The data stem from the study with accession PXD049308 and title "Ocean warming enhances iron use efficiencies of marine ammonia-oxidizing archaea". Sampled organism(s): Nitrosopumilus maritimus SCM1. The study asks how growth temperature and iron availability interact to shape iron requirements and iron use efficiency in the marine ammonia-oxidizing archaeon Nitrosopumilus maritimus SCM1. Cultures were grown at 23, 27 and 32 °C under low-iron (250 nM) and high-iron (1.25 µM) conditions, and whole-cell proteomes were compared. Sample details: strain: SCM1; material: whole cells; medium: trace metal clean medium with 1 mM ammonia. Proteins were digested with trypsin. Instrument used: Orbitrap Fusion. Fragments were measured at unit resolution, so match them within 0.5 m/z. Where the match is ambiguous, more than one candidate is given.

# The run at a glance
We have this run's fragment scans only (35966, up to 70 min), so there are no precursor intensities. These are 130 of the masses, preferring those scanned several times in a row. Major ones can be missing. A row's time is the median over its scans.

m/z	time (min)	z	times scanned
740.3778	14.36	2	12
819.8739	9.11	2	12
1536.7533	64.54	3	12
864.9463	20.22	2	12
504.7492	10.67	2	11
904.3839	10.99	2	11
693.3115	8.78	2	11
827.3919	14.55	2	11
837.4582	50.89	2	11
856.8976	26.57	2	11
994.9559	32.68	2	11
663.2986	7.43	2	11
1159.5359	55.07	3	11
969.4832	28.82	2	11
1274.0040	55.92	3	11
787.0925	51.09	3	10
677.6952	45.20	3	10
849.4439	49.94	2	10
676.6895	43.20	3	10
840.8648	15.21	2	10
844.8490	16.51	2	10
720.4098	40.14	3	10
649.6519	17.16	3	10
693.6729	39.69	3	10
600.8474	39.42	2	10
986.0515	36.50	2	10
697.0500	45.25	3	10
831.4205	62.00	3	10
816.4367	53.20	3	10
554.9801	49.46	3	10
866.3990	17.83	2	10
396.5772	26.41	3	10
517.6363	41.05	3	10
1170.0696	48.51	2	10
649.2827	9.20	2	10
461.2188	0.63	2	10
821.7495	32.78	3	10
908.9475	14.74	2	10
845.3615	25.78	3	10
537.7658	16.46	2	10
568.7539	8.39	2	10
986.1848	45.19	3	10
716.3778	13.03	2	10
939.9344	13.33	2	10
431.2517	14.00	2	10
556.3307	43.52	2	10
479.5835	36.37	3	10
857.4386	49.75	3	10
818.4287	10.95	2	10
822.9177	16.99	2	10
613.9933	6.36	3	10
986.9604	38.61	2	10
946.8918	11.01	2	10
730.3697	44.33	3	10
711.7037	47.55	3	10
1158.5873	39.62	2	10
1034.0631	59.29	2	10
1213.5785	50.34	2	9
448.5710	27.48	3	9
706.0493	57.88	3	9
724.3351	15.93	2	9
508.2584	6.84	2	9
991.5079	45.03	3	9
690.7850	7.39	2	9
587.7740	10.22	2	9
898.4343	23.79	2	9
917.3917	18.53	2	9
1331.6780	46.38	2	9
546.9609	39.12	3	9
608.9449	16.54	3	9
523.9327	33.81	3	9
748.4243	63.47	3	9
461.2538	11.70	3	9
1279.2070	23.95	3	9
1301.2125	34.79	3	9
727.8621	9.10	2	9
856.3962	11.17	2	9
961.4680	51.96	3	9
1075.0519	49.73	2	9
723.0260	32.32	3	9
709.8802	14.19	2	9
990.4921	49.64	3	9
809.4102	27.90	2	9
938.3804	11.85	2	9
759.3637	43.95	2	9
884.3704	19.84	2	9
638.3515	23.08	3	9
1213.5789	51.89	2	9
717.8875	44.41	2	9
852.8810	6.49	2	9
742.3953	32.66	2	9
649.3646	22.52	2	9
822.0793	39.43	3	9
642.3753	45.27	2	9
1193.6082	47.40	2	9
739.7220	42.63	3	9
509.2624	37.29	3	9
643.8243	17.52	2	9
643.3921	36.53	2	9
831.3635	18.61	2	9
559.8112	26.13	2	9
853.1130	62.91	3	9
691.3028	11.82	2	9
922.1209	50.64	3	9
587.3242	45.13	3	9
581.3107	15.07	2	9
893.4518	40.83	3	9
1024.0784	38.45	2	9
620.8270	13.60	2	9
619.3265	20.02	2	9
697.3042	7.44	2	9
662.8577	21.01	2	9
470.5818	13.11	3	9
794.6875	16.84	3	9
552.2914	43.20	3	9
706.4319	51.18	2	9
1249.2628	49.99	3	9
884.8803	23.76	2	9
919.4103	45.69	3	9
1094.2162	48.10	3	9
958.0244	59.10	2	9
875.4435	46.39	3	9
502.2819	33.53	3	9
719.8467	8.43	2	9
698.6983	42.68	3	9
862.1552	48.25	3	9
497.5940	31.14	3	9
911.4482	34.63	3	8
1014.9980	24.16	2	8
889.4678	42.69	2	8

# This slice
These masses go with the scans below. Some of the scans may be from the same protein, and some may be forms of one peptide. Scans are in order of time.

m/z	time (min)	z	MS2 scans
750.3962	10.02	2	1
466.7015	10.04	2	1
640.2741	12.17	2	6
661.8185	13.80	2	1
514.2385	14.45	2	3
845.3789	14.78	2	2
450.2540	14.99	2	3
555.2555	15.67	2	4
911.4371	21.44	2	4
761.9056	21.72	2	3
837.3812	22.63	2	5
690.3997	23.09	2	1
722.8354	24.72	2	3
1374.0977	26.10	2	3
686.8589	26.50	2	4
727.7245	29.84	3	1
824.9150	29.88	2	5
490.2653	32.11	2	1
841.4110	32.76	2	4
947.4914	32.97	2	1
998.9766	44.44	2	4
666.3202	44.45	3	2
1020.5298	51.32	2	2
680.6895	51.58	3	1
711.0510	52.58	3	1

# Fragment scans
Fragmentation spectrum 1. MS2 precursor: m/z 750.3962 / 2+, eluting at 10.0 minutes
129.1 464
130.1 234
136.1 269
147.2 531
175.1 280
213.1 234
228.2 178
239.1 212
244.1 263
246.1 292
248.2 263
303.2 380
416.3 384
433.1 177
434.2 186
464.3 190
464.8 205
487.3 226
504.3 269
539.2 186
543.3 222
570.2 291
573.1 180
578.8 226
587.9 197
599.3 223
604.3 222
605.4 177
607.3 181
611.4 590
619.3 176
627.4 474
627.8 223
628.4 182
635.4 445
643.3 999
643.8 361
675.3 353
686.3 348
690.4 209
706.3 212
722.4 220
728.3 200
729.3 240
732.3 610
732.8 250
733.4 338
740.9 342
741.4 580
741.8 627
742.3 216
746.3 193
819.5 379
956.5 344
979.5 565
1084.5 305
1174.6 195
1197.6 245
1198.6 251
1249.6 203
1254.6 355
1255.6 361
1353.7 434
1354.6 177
Candidates: {"VDENDRVQQLGVK": "secure, 99%"}
Marked peaks:
y1: 147.2
y2: 246.1
y3: 303.2
y4: 416.3
y8^2+: 464.3
y10^2+: 578.8
y11^2+: 643.3
b5: 573.1
b6: 729.3
b8: 956.5
b9: 1084.5
b10: 1197.6
b10^2+: 599.3
b11: 1254.6
b11^2+: 627.8
b12: 1353.7
y1-H2O: 129.1
y2-H2O: 228.2
prec-H2O^2+: 741.8
b12 isotope: 1354.6

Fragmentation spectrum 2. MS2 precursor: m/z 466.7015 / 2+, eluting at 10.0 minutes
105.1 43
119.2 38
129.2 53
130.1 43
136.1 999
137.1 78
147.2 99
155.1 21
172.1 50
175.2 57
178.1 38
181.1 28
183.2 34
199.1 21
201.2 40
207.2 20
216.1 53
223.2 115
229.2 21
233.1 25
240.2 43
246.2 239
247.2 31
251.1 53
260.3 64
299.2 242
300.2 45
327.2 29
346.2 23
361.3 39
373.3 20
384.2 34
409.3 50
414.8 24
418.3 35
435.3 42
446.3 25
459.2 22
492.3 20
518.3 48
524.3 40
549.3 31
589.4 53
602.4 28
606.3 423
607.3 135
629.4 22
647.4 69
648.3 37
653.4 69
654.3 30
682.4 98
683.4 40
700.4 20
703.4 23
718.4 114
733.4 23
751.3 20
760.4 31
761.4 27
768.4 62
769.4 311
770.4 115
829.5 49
Candidates: {"YYGMGDAR": "secure, 99%"}
Marked peaks:
y1: 175.2
y2: 246.2
y3: 361.3
y4: 418.3
y5: 549.3
y6: 606.3
y7: 769.4
b2: 327.2
b3: 384.2
y2-NH3: 229.2
y6-NH3: 589.4
y7-H2O: 751.3
a2: 299.2
y6 isotope: 607.3
y7 isotope: 770.4

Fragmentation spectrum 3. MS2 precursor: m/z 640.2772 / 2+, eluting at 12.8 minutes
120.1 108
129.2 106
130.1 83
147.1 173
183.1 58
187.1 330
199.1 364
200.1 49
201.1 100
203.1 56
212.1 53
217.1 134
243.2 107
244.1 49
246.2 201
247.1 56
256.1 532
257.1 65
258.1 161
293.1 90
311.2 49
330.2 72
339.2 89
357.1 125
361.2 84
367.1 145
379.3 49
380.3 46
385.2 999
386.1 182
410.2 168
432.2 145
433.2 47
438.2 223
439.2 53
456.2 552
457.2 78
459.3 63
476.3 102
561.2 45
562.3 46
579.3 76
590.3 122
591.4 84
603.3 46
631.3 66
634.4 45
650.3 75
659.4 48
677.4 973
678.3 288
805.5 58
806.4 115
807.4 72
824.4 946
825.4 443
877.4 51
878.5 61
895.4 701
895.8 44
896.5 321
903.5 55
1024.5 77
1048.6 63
Candidates: {"EGDTVEDIC[Carbamidomethyl]NK": "probable, 90%"}
Marked peaks:
y1: 147.1
y7: 877.4
b2: 187.1
y1-H2O: 129.2
y2-H2O: 243.2
b4-H2O: 385.2
a6: 603.3
b4-H2O isotope: 386.1

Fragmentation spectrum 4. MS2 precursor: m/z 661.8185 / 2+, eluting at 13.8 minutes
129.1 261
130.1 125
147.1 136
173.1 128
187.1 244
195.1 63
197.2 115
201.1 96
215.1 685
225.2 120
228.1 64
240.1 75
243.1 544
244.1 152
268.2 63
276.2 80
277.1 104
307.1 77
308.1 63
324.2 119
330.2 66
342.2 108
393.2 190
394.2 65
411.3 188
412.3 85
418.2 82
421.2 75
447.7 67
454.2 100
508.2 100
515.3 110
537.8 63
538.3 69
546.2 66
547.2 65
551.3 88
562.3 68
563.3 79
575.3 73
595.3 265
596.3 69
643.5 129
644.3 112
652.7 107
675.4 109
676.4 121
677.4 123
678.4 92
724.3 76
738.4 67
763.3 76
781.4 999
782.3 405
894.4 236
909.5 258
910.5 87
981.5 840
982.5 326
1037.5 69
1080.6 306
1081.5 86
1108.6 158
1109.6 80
Candidates: {"ELVSIGESSNC[Carbamidomethyl]K": "secure, 99%"}
Marked peaks:
y1: 147.1
y2: 307.1
y3: 421.2
y4: 508.2
y5: 595.3
y6: 724.3
y7: 781.4
y8: 894.4
y8^2+: 447.7
y9: 981.5
y10: 1080.6
b2: 243.1
b3: 342.2
y1-H2O: 129.1
y7-H2O: 763.3
b2-H2O: 225.2
b3-H2O: 324.2
b4-H2O: 411.3
a2: 215.1
prec-H2O^2+: 652.7
y5 isotope: 596.3
y7 isotope: 782.3
y9 isotope: 982.5
y10 isotope: 1081.5

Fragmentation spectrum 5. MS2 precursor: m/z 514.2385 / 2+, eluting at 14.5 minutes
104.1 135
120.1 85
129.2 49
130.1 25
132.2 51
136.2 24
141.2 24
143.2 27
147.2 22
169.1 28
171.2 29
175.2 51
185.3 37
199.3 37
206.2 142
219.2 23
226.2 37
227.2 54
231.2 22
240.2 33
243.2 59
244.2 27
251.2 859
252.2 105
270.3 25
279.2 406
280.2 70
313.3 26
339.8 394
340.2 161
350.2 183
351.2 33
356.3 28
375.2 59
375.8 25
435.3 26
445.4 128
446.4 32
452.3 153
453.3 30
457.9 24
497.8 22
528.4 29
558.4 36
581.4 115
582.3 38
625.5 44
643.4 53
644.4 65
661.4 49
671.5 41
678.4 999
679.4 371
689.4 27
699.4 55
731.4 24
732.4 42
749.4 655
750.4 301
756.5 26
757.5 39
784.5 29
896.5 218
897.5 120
Candidates: {"MFAPEYNR": "secure, 99%"}
Marked peaks:
y1: 175.2
y3: 452.3
y4: 581.4
y5: 678.4
y5^2+: 339.8
y6: 749.4
y6^2+: 375.2
y7: 896.5
b2: 279.2
b3: 350.2
y3-NH3: 435.3
y5-NH3: 661.4
y6-H2O: 731.4
y6-NH3: 732.4
b5-H2O: 558.4
a2: 251.2
imm(F): 120.1
imm(Y): 136.2
b3 isotope: 351.2
y3 isotope: 453.3
y4 isotope: 582.3
y5 isotope: 679.4
y6 isotope: 750.4
y7 isotope: 897.5

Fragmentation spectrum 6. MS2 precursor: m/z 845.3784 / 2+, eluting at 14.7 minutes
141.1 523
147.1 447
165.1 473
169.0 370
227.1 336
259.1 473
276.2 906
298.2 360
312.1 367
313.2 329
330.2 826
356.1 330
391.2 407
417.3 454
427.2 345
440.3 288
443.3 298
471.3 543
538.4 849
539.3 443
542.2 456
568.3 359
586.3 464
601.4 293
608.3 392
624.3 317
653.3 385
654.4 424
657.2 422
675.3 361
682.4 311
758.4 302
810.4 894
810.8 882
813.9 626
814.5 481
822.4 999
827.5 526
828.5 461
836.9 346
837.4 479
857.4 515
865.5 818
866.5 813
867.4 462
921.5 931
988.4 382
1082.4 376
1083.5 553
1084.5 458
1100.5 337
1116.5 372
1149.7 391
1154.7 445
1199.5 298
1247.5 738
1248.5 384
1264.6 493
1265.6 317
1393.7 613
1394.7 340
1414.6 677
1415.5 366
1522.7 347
Candidates: {"ISELMQNSYNEM[Oxidation]SK": "uncertain, 45%", "ISELM[Oxidation]QNSYNEMSK": "uncertain, 45%"}
The peaks do not settle the modification site.
Marked peaks, assuming the first:
y1: 147.1
y5: 624.3
y8: 988.4
y9: 1116.5
y10: 1247.5
b3: 330.2
b4: 443.3
b3-H2O: 312.1
y10 isotope: 1248.5

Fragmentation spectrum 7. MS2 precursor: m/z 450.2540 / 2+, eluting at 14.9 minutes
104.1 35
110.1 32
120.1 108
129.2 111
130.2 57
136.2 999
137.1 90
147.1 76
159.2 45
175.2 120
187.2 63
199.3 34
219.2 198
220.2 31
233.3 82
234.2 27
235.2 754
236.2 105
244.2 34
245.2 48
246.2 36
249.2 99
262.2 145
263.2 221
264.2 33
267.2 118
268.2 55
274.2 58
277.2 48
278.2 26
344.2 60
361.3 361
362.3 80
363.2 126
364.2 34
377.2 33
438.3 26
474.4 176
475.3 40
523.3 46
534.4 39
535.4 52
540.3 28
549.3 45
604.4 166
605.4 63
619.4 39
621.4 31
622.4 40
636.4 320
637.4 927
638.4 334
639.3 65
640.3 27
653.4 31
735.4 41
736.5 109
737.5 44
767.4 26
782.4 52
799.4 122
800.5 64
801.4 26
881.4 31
Candidates: {"YVYIVSR": "secure, 99%"}
Marked peaks:
y1: 175.2
y2: 262.2
y3: 361.3
y4: 474.4
y5: 637.4
y6: 736.5
b2: 263.2
y2-H2O: 244.2
y3-NH3: 344.2
y5-H2O: 619.4
a2: 235.2
y3 isotope: 362.3
y4 isotope: 475.3
y6 isotope: 737.5

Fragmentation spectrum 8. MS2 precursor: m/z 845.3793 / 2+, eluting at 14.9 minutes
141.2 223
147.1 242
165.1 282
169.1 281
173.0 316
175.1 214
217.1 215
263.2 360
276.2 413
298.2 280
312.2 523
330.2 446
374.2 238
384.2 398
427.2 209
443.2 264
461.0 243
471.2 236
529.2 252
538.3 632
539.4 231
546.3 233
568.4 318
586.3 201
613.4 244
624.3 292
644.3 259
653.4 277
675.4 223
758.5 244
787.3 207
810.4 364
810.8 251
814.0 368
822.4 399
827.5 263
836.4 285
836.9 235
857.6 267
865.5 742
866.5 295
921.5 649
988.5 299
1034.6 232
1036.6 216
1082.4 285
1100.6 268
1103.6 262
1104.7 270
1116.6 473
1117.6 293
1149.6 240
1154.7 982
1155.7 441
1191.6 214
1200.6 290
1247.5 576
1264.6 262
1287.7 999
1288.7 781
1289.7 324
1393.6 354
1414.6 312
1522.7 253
Candidates: {"ISELMQNSYNEM[Oxidation]SK": "probable, 95%"}
Marked peaks:
y1: 147.1
y5: 624.3
y6: 787.3
y8: 988.5
y9: 1116.6
y10: 1247.5
b3: 330.2
b4: 443.2
y2-NH3: 217.1
b3-H2O: 312.2
a2: 173.0
a5: 546.3
prec-H2O^2+: 836.4
y9 isotope: 1117.6

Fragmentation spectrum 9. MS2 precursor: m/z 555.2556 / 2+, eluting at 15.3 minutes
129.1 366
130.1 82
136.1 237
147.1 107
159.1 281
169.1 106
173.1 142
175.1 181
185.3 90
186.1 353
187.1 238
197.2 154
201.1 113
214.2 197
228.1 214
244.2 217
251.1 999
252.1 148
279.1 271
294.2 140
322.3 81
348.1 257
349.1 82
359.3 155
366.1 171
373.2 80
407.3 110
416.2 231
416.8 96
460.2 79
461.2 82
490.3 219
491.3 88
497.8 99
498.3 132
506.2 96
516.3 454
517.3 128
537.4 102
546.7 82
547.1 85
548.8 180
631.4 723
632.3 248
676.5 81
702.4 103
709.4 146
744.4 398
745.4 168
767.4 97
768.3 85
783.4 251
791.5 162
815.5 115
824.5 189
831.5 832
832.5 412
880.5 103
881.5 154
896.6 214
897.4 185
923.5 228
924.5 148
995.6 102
Candidates: {"DYSIDGHFR": "secure, 99%"}
Marked peaks:
y1: 175.1
y2: 322.3
y4: 516.3
y5: 631.4
y6: 744.4
y6^2+: 373.2
y7: 831.5
y7^2+: 416.2
y8^2+: 497.8
b2: 279.1
b3: 366.1
b3-H2O: 348.1
b4-H2O: 461.2
a2: 251.1
imm(Y): 136.1
y4 isotope: 517.3
y5 isotope: 632.3
y6 isotope: 745.4
y7 isotope: 832.5

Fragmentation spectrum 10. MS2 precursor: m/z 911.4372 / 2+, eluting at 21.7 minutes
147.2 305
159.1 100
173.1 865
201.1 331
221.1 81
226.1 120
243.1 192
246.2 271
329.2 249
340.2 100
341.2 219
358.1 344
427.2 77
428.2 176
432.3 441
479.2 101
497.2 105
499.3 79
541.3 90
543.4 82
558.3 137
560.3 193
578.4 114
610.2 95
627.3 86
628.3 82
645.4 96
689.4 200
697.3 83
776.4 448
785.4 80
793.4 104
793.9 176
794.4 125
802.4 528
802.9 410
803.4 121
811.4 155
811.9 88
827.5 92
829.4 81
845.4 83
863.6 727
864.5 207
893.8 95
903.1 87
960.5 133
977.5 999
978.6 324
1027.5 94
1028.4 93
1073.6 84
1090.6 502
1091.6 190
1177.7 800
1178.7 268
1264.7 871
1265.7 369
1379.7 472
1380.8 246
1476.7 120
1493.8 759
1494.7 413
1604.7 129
Candidates: {"SIQNDSSLNSSEQWVK": "secure, 99%"}
Marked peaks:
y1: 147.2
y2: 246.2
y3: 432.3
y4: 560.3
y5: 689.4
y6: 776.4
y7: 863.6
y8: 977.5
y9: 1090.6
y10: 1177.7
y11: 1264.7
y12: 1379.7
y13: 1493.8
y14^2+: 811.4
b2: 201.1
b3: 329.2
b5: 558.3
b6: 645.4
b8: 845.4
y4-NH3: 543.4
y8-NH3: 960.5
y9-NH3: 1073.6
y13-NH3: 1476.7
b5-NH3: 541.3
b6-H2O: 627.3
b8-H2O: 827.5
a2: 173.1
imm(W): 159.1
y7 isotope: 864.5
y8 isotope: 978.6
y9 isotope: 1091.6
y10 isotope: 1178.7
y11 isotope: 1265.7
y12 isotope: 1380.8
y13 isotope: 1494.7

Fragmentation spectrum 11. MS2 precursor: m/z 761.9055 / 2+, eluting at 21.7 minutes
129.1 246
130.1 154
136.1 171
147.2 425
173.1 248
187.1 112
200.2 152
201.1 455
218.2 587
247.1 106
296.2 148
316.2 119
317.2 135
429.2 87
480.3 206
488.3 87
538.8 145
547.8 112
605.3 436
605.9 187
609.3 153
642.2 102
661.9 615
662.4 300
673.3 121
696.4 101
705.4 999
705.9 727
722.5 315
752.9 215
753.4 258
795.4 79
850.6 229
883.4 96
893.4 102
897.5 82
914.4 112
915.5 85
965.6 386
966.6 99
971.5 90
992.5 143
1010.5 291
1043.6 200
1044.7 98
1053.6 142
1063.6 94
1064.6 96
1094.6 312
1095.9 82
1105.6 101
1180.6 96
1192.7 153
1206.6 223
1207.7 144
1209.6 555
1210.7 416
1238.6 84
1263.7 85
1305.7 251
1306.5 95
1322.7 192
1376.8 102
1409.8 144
Candidates: {"ISIDEDKIEYVAK": "secure, 99%"}
Marked peaks:
y1: 147.2
y2: 218.2
y3: 317.2
y4: 480.3
y5: 609.3
y6: 722.5
y7: 850.6
y8: 965.6
y9: 1094.6
y9^2+: 547.8
y10: 1209.6
y10^2+: 605.3
y11: 1322.7
y11^2+: 661.9
y12: 1409.8
y12^2+: 705.4
b2: 201.1
b4: 429.2
b6: 673.3
b8: 914.4
b9: 1043.6
b10: 1206.6
b11: 1305.7
b12: 1376.8
y1-H2O: 129.1
y2-H2O: 200.2
b3-H2O: 296.2
b8-NH3: 897.5
a2: 173.1
prec-H2O^2+: 752.9
imm(Y): 136.1
y8 isotope: 966.6
b9 isotope: 1044.7
b10 isotope: 1207.7
y10 isotope: 1210.7
b11 isotope: 1306.5

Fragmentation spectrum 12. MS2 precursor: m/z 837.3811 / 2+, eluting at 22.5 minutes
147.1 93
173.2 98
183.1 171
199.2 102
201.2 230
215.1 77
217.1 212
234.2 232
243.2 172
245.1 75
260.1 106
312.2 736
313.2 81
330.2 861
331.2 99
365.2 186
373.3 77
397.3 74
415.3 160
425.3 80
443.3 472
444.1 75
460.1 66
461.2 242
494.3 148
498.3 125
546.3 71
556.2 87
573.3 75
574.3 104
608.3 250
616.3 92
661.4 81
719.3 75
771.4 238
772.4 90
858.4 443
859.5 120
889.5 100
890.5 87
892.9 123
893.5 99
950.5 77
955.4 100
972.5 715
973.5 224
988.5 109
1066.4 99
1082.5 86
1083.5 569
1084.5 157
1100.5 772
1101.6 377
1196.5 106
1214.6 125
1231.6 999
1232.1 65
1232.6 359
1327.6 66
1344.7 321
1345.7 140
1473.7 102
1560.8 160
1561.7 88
Against scan 8, the neutral mass is about 16.00 Da lighter. Recurring here: scan 8's b3, b4 and y1. Moved by the same mass: scan 8's y5 to 608.3, y6 to 771.4, y8 to 972.5, y9 to 1100.5, y10 to 1231.6.
Candidates: {"ISELMQNSYNEMSK": "secure, 99%"}
Marked peaks:
y1: 147.1
y2: 234.2
y3: 365.2
y4: 494.3
y5: 608.3
y6: 771.4
y7: 858.4
y8: 972.5
y9: 1100.5
y10: 1231.6
y10^2+: 616.3
y11: 1344.7
y12: 1473.7
y13: 1560.8
b2: 201.2
b3: 330.2
b4: 443.3
b5: 574.3
b9: 1066.4
y2-NH3: 217.1
y8-NH3: 955.4
y9-H2O: 1082.5
y10-NH3: 1214.6
y11-NH3: 1327.6
b2-H2O: 183.1
b3-H2O: 312.2
b4-H2O: 425.3
b5-H2O: 556.2
a2: 173.2
a4: 415.3
a5: 546.3
b4 isotope: 444.1
y6 isotope: 772.4
y7 isotope: 859.5
y8 isotope: 973.5
y9 isotope: 1101.6
y11 isotope: 1345.7
y13 isotope: 1561.7

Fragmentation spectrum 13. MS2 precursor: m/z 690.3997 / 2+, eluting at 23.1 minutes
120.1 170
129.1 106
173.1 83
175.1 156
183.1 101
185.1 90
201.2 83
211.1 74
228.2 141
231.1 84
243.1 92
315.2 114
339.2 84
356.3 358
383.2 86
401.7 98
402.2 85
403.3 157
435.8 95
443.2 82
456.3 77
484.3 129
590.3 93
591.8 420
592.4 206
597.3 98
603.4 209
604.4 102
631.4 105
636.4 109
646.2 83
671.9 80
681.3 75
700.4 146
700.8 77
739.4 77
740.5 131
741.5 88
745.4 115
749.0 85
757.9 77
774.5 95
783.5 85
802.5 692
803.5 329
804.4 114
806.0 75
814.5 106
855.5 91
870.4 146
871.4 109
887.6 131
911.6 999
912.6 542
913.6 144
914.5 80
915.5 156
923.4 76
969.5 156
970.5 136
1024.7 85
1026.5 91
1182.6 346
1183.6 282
Candidates: {"LNQLPPNITIEK": "probable, 90%"}
Marked peaks:
y5: 603.4
y7: 814.5
y8: 911.6
y8^2+: 456.3
y9: 1024.7
b2: 228.2
b3: 356.3
y1-H2O: 129.1
y6-NH3: 700.4
b2-NH3: 211.1
b3-NH3: 339.2
prec-H2O^2+: 681.3
y5 isotope: 604.4
y8 isotope: 912.6

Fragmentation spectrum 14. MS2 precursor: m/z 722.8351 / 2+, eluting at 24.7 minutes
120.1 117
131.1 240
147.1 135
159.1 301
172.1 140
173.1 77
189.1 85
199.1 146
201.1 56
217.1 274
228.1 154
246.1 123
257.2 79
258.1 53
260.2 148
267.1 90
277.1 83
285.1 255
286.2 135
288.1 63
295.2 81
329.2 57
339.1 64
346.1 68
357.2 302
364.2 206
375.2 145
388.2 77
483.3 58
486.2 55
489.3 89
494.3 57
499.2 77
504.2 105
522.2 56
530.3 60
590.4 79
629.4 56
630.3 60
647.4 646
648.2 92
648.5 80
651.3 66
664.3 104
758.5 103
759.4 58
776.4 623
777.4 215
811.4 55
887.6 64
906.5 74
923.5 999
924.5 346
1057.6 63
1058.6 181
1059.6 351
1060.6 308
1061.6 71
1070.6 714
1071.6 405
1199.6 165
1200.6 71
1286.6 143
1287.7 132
Candidates: {"SASEFFEGTNDIK": "secure, 99%"}
Marked peaks:
y1: 147.1
y2: 260.2
y4: 489.3
y5: 590.4
y6: 647.4
y7: 776.4
y8: 923.5
y9: 1070.6
y10: 1199.6
y11: 1286.6
b2: 159.1
b3: 246.1
b5: 522.2
y6-H2O: 629.4
y6-NH3: 630.3
y7-H2O: 758.5
y8-NH3: 906.5
b3-H2O: 228.1
b4-H2O: 357.2
b5-H2O: 504.2
b6-H2O: 651.3
a2: 131.1
a5: 494.3
b4 or y3: 375.2
imm(F): 120.1
y6 isotope: 648.2
y7 isotope: 777.4
y8 isotope: 924.5
y9 isotope: 1071.6
y10 isotope: 1200.6
y11 isotope: 1287.7

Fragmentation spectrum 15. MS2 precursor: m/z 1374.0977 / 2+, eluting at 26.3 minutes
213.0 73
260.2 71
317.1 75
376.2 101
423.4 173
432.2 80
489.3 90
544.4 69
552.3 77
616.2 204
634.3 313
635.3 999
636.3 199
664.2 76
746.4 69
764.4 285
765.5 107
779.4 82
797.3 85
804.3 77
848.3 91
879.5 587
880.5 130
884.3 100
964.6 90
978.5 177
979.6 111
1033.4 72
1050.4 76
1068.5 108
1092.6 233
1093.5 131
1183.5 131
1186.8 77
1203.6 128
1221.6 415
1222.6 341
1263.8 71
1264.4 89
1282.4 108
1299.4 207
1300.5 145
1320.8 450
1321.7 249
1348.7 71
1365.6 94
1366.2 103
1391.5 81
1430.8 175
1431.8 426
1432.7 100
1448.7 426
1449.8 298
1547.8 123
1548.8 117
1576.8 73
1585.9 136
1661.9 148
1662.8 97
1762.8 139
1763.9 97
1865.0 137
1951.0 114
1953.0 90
Candidates: {"SDDGGSDYSTTNVQVENVDEPDYLK": "secure, 99%"}
Marked peaks:
y2: 260.2
y3: 423.4
y5: 635.3
y6: 764.4
y7: 879.5
y8: 978.5
y9: 1092.6
y10: 1221.6
y11: 1320.8
y12: 1448.7
y13: 1547.8
y14: 1661.9
y15: 1762.8
y17: 1951.0
b5: 432.2
b7: 634.3
b8: 797.3
b9: 884.3
b13: 1299.4
y6-H2O: 746.4
y10-H2O: 1203.6
y12-H2O: 1430.8
y12-NH3: 1431.8
b7-H2O: 616.2
b8-H2O: 779.4
b11-H2O: 1068.5
b12-NH3: 1183.5
b13-NH3: 1282.4
y5 isotope: 636.3
y6 isotope: 765.5
y7 isotope: 880.5
y8 isotope: 979.6
y9 isotope: 1093.5
y10 isotope: 1222.6
b13 isotope: 1300.5
y11 isotope: 1321.7
y12-NH3 isotope: 1432.7
y12 isotope: 1449.8
y13 isotope: 1548.8
y14 isotope: 1662.8
y15 isotope: 1763.9

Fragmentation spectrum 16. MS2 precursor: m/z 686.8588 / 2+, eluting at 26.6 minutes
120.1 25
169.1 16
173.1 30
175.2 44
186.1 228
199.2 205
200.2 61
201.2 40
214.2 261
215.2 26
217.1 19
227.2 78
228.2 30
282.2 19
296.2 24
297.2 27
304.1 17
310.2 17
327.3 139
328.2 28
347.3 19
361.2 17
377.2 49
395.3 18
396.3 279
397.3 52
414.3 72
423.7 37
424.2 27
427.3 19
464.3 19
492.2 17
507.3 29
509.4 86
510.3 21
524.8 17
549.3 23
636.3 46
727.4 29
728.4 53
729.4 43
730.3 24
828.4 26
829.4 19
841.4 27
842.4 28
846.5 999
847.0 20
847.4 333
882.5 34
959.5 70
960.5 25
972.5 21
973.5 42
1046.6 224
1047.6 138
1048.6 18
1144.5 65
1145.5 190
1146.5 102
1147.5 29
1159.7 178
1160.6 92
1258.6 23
Candidates: {"NVLSIPISGDSDR": "secure, 99%"}
Marked peaks:
y1: 175.2
y3: 377.2
y4: 492.2
y5: 549.3
y6: 636.3
y8: 846.5
y8^2+: 423.7
y9: 959.5
y10: 1046.6
y11: 1159.7
y12: 1258.6
b2: 214.2
b3: 327.3
b4: 414.3
y8-H2O: 828.4
b3-NH3: 310.2
b4-H2O: 396.3
b5-H2O: 509.4
a2: 186.1
y9 isotope: 960.5
y10 isotope: 1047.6
y11 isotope: 1160.6

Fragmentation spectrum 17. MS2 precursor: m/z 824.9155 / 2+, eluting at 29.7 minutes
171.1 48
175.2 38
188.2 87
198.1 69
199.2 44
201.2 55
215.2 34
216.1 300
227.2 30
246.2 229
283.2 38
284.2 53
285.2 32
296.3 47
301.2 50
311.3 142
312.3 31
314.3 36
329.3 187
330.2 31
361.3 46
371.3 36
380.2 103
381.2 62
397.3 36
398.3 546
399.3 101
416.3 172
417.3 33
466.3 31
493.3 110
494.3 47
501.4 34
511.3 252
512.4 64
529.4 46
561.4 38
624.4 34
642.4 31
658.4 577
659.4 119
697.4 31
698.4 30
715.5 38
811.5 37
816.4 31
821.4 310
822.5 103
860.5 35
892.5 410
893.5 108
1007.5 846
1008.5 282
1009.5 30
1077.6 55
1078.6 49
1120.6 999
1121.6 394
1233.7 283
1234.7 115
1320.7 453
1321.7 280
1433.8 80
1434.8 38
Candidates: {"NTLSIIDAYPAEDAR": "secure, 99%"}
Marked peaks:
y1: 175.2
y2: 246.2
y3: 361.3
y5: 561.4
y6: 658.4
y7: 821.4
y8: 892.5
y9: 1007.5
y10: 1120.6
y11: 1233.7
y12: 1320.7
y13: 1433.8
b2: 216.1
b3: 329.3
b4: 416.3
b5: 529.4
b6: 642.4
b2-H2O: 198.1
b3-H2O: 311.3
b4-H2O: 398.3
b5-H2O: 511.3
b6-H2O: 624.4
b8-NH3: 811.5
a2: 188.2
a3: 301.2
a5: 501.4
b4 isotope: 417.3
y6 isotope: 659.4
y7 isotope: 822.5
y8 isotope: 893.5
y9 isotope: 1008.5
y10 isotope: 1121.6
y11 isotope: 1234.7
y12 isotope: 1321.7
y13 isotope: 1434.8

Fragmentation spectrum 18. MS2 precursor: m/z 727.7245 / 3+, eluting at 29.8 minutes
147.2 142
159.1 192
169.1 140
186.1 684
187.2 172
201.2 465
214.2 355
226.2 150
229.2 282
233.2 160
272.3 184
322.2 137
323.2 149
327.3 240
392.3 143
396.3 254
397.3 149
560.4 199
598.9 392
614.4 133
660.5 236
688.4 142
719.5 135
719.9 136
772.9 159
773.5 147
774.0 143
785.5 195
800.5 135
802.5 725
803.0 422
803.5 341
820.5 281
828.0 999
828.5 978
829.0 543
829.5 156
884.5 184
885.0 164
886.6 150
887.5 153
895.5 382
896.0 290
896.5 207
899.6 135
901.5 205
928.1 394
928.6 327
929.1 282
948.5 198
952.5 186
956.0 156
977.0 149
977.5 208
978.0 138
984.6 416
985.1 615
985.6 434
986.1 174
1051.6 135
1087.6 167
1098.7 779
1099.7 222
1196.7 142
Compared with scan 16, this peptide measures about 808.45 Da heavier. The peaks in common include scan 16's b2 and b3. Moved by the same mass, divided by the ion's charge: scan 16's y8^2+ to 828.0 (y15^2+ here).
Candidates: {"NVLSIPISGDSDRLEHITSK": "probable, 90%"}
Marked peaks:
y1: 147.2
y9: 1098.7
y15^2+: 828.0
y16^2+: 884.5
y17^2+: 928.1
y18^2+: 984.6
b2: 214.2
b3: 327.3
b7-H2O: 719.5
a2: 186.1
b4-H2O or y10^3+: 396.3
y9 isotope: 1099.7

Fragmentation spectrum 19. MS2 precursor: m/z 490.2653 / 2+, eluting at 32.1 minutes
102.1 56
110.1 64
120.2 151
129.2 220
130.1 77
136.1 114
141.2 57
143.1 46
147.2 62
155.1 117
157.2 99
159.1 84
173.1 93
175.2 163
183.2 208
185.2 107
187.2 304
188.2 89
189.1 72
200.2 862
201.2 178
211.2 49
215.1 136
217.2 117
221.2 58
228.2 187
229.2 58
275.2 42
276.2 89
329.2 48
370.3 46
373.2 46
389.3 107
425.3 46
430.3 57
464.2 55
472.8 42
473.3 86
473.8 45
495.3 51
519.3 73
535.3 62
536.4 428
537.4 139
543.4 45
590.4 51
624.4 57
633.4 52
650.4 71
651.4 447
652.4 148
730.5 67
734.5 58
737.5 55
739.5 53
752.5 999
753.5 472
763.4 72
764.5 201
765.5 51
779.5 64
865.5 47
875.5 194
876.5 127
Candidates: {"NLTDFLTR": "secure, 99%"}
Marked peaks:
y1: 175.2
y2: 276.2
y3: 389.3
y4: 536.4
y5: 651.4
y6: 752.5
y7: 865.5
b2: 228.2
b3: 329.2
y1-H2O: 157.2
y4-NH3: 519.3
y5-H2O: 633.4
y6-H2O: 734.5
b2-NH3: 211.2
a2: 200.2
imm(F): 120.2
y4 isotope: 537.4
y5 isotope: 652.4
y6 isotope: 753.5

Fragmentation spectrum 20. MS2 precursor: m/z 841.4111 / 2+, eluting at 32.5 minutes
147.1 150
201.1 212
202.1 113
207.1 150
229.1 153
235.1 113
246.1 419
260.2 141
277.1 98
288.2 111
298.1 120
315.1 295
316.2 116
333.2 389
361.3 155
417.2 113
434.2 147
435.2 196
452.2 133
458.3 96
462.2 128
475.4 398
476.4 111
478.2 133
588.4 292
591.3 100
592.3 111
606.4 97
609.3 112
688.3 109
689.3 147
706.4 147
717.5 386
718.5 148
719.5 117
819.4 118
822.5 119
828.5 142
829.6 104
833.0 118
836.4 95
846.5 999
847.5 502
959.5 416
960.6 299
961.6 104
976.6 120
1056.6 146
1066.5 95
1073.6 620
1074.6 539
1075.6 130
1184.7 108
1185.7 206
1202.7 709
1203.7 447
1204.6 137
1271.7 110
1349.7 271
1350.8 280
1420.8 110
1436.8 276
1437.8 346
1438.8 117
Candidates: {"MNSFENLEEINTIK": "secure, 99%"}
Marked peaks:
y1: 147.1
y2: 260.2
y3: 361.3
y4: 475.4
y5: 588.4
y6: 717.5
y7: 846.5
y8: 959.5
y9: 1073.6
y10: 1202.7
y11: 1349.7
y12: 1436.8
b2: 246.1
b3: 333.2
b5: 609.3
b7: 836.4
y4-NH3: 458.3
y7-H2O: 828.5
y9-NH3: 1056.6
y10-H2O: 1184.7
y10-NH3: 1185.7
b2-NH3: 229.1
b3-H2O: 315.1
b4-H2O: 462.2
b5-H2O: 591.3
b5-NH3: 592.3
b6-NH3: 706.4
b7-NH3: 819.4
a4: 452.2
a9: 1066.5
y4 isotope: 476.4
y6 isotope: 718.5
y7 isotope: 847.5
y8 isotope: 960.6
y10 isotope: 1203.7
y11 isotope: 1350.8

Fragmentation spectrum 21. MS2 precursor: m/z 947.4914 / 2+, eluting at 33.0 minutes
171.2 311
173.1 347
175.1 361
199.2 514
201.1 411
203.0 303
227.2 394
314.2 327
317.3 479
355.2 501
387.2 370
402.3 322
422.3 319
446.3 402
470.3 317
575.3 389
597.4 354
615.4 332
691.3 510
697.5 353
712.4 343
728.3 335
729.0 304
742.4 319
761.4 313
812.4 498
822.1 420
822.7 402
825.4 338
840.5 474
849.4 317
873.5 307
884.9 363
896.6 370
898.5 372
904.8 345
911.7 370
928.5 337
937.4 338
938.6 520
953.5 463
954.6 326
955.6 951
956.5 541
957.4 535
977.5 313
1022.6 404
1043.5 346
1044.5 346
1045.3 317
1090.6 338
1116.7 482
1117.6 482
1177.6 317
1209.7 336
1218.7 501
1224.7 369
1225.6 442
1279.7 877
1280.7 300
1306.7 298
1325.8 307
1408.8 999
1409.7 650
Candidates: {"VATTIEYYIQHEGTIR": "secure, 99%"}
Marked peaks:
y1: 175.1
y4: 446.3
y5: 575.3
y6: 712.4
y7: 840.5
y8: 953.5
y9: 1116.7
y10: 1279.7
y11: 1408.8
b2: 171.2
b6: 615.4
b4-H2O: 355.2
b6-H2O: 597.4
prec-H2O^2+: 938.6
y8 isotope: 954.6
y10 isotope: 1280.7
y11 isotope: 1409.7

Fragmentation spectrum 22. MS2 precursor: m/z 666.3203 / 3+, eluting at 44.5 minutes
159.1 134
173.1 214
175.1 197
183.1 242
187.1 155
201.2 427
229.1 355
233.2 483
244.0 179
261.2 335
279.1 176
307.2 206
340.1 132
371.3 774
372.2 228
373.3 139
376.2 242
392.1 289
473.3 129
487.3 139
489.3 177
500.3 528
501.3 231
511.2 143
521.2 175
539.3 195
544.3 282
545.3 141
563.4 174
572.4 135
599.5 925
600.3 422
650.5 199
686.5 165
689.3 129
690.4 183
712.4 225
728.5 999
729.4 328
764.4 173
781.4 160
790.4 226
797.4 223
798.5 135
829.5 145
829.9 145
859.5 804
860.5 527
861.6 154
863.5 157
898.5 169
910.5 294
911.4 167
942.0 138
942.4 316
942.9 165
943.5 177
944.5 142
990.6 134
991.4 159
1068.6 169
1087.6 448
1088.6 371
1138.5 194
Candidates: {"FIDYLEEPMMEVEPVR": "secure, 99%"}
Marked peaks:
y1: 175.1
y3: 371.3
y4: 500.3
y5: 599.5
y6: 728.5
y7: 859.5
y8: 990.6
y9: 1087.6
y9^2+: 544.3
b2: 261.2
b3: 376.2
b4: 539.3
b6: 781.4
b7: 910.5
b9: 1138.5
b4-H2O: 521.2
a2: 233.2
y3 isotope: 372.2
y4 isotope: 501.3
y5 isotope: 600.3
y6 isotope: 729.4
y7 isotope: 860.5
b7 isotope: 911.4
y9 isotope: 1088.6

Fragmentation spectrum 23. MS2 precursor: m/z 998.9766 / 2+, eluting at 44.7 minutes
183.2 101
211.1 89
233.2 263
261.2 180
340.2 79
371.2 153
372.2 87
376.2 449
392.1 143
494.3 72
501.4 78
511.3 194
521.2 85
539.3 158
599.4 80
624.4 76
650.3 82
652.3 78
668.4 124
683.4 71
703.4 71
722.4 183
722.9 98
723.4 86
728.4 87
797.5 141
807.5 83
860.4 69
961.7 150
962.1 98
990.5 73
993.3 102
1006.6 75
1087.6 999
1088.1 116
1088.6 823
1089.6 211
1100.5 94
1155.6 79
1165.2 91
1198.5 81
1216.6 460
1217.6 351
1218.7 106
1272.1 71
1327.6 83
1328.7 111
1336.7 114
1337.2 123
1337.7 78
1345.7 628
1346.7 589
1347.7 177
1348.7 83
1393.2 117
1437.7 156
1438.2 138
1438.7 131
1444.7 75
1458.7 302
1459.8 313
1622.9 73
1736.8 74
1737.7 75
The same neutral mass as scan 22, at another charge and at about the same time. Shared peaks include scan 22's b2, b3, b4, y3, y5, y6 and y9.
Candidates: {"FIDYLEEPMMEVEPVR": "secure, 99%"}
Marked peaks:
y3: 371.2
y5: 599.4
y6: 728.4
y9: 1087.6
y10: 1216.6
y11: 1345.7
y12: 1458.7
y14: 1736.8
b2: 261.2
b3: 376.2
b4: 539.3
b5: 652.3
y10-H2O: 1198.5
y11-H2O: 1327.6
y11-NH3: 1328.7
b4-H2O: 521.2
a2: 233.2
a4: 511.3
a5: 624.4
y10 isotope: 1217.6
y11 isotope: 1346.7
y12 isotope: 1459.8
y14 isotope: 1737.7

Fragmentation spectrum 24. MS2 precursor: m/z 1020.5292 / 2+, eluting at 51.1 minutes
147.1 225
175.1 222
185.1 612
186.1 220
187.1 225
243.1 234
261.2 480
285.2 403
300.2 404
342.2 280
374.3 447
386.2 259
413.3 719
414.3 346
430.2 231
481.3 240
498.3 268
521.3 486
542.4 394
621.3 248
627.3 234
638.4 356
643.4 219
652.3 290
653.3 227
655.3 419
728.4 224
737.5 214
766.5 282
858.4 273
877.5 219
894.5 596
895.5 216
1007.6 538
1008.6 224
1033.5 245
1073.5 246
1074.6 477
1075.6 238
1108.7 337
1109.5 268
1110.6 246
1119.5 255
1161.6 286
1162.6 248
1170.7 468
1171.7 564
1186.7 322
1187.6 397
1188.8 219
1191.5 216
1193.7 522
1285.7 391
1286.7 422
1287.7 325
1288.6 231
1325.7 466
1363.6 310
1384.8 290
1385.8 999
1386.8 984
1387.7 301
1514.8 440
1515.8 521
Candidates: {"IALDIESQYIQNMFLNK": "secure, 99%"}
Marked peaks:
y1: 147.1
y2: 261.2
y3: 374.3
y4: 521.3
y5: 652.3
y6: 766.5
y7: 894.5
y8: 1007.6
y9: 1170.7
y11: 1385.8
y12: 1514.8
b2: 185.1
b4: 413.3
b6: 655.3
b9: 1033.5
y2-H2O: 243.1
y7-NH3: 877.5
a5: 498.3
a6: 627.3
y7 isotope: 895.5
y8 isotope: 1008.6
y11 isotope: 1386.8

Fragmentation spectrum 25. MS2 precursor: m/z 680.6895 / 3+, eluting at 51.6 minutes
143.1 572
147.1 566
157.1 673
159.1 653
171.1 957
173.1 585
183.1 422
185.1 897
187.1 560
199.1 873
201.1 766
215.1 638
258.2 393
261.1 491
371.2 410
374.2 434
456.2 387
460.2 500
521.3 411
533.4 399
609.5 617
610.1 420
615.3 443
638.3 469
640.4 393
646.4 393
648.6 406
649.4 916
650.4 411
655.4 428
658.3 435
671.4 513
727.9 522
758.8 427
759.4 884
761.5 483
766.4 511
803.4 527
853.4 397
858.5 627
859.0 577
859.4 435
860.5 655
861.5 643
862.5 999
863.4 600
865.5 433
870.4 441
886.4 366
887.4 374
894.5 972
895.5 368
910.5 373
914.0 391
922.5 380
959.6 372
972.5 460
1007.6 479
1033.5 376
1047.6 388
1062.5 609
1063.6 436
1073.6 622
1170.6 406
Same neutral mass as scan 24, at another charge. Recurring here: that scan's y1, y2, y3, y4, y6, y7, y8 and y9.
Candidates: {"IALDIESQYIQNMFLNK": "secure, 99%"}
Marked peaks:
y1: 147.1
y2: 261.1
y3: 374.2
y4: 521.3
y6: 766.4
y7: 894.5
y8: 1007.6
y9: 1170.6
b2: 185.1
b6: 655.4
b8: 870.4
b9: 1033.5
a2: 157.1
y7 isotope: 895.5

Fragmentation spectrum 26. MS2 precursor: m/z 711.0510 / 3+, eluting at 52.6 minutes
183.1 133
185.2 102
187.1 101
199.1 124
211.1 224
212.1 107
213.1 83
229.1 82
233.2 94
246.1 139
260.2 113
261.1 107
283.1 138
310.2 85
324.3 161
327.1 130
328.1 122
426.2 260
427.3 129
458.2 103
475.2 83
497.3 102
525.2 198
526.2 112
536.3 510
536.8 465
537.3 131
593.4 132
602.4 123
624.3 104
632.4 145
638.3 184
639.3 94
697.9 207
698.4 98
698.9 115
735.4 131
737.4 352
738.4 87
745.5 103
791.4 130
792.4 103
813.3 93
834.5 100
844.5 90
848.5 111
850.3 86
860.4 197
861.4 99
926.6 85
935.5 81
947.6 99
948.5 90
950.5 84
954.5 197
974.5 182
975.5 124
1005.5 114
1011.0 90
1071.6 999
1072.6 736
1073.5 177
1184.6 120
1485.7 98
Candidates: {"FYDVIVPLLPNDIQDEIK": "secure, 99%"}
Marked peaks:
y2: 260.2
y5: 632.4
y6: 745.5
y7: 860.4
y8: 974.5
y9: 1071.6
y9^2+: 536.3
y10: 1184.6
y12^2+: 697.9
b3: 426.2
b4: 525.2
b5: 638.3
b6: 737.4
b7: 834.5
b8: 947.6
y15-H2O^2+: 844.5
a2: 283.1
b5 isotope: 639.3
b6 isotope: 738.4
y7 isotope: 861.4
y8 isotope: 975.5
y9 isotope: 1072.6

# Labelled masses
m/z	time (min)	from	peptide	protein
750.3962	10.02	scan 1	VDENDRVQQLGVK	Copper amine oxidase-like protein (A9A181)
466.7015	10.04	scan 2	YYGMGDAR	Copper amine oxidase-like protein (A9A181)
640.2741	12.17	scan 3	EGDTVEDIC[Carbamidomethyl]NK	Small GTP-binding protein (A9A491)
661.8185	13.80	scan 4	ELVSIGESSNC[Carbamidomethyl]K	Glutamine amidotransferase class-I (A9A559)
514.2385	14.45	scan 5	MFAPEYNR	Copper amine oxidase-like protein (A9A181)
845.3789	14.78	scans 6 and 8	ISELMQNSYNEM[Oxidation]SK	Copper amine oxidase-like protein (A9A181)
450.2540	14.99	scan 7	YVYIVSR	Copper amine oxidase-like protein (A9A181)
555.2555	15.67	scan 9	DYSIDGHFR	Copper amine oxidase-like protein (A9A181)
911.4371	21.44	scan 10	SIQNDSSLNSSEQWVK	Copper amine oxidase-like protein (A9A181)
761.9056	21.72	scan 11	ISIDEDKIEYVAK	Copper amine oxidase-like protein (A9A181)
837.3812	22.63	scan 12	ISELMQNSYNEMSK	Copper amine oxidase-like protein (A9A181)
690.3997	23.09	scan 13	LNQLPPNITIEK	Small GTP-binding protein (A9A491)
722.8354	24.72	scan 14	SASEFFEGTNDIK	Copper amine oxidase-like protein (A9A181)
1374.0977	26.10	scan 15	SDDGGSDYSTTNVQVENVDEPDYLK	Copper amine oxidase-like protein (A9A181)
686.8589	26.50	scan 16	NVLSIPISGDSDR	Copper amine oxidase-like protein (A9A181)
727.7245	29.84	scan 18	NVLSIPISGDSDRLEHITSK	Copper amine oxidase-like protein (A9A181)
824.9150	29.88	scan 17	NTLSIIDAYPAEDAR	Copper amine oxidase-like protein (A9A181)
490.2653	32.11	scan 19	NLTDFLTR	Glutamine amidotransferase class-I (A9A559)
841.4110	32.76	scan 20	MNSFENLEEINTIK	Copper amine oxidase-like protein (A9A181)
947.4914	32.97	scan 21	VATTIEYYIQHEGTIR	Copper amine oxidase-like protein (A9A181)
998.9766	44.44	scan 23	FIDYLEEPMMEVEPVR	Copper amine oxidase-like protein (A9A181)
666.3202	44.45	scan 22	FIDYLEEPMMEVEPVR	Copper amine oxidase-like protein (A9A181)
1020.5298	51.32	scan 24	IALDIESQYIQNMFLNK	Copper amine oxidase-like protein (A9A181)
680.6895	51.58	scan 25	IALDIESQYIQNMFLNK	Copper amine oxidase-like protein (A9A181)
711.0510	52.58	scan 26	FYDVIVPLLPNDIQDEIK	Copper amine oxidase-like protein (A9A181)

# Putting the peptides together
- Scans 1, 2, 5, 6, 7, 8, 9, 10, 11, 12, 14, 15, 16, 17, 18, 20, 21, 22, 23, 24, 25 and 26: 18 peptides of Copper amine oxidase-like protein (Nmar_0471, A9A181). These scans cover residues 50-62, 118-142, 147-168, 173-189, 238-246, 351-398, 431-443, 465-480, 569-581, 624-651, 681-688, 706-719 and 726-741 of its 741 residues.
- Scans 3 and 13: 2 peptides of Small GTP-binding protein (Nmar_0684, A9A491). These scans cover residues 170-181 and 313-323 of its 369 residues.
- Scans 4 and 19: 2 peptides of Glutamine amidotransferase class-I (Nmar_0068, A9A559). These scans cover residues 14-21 and 135-146 of its 180 residues.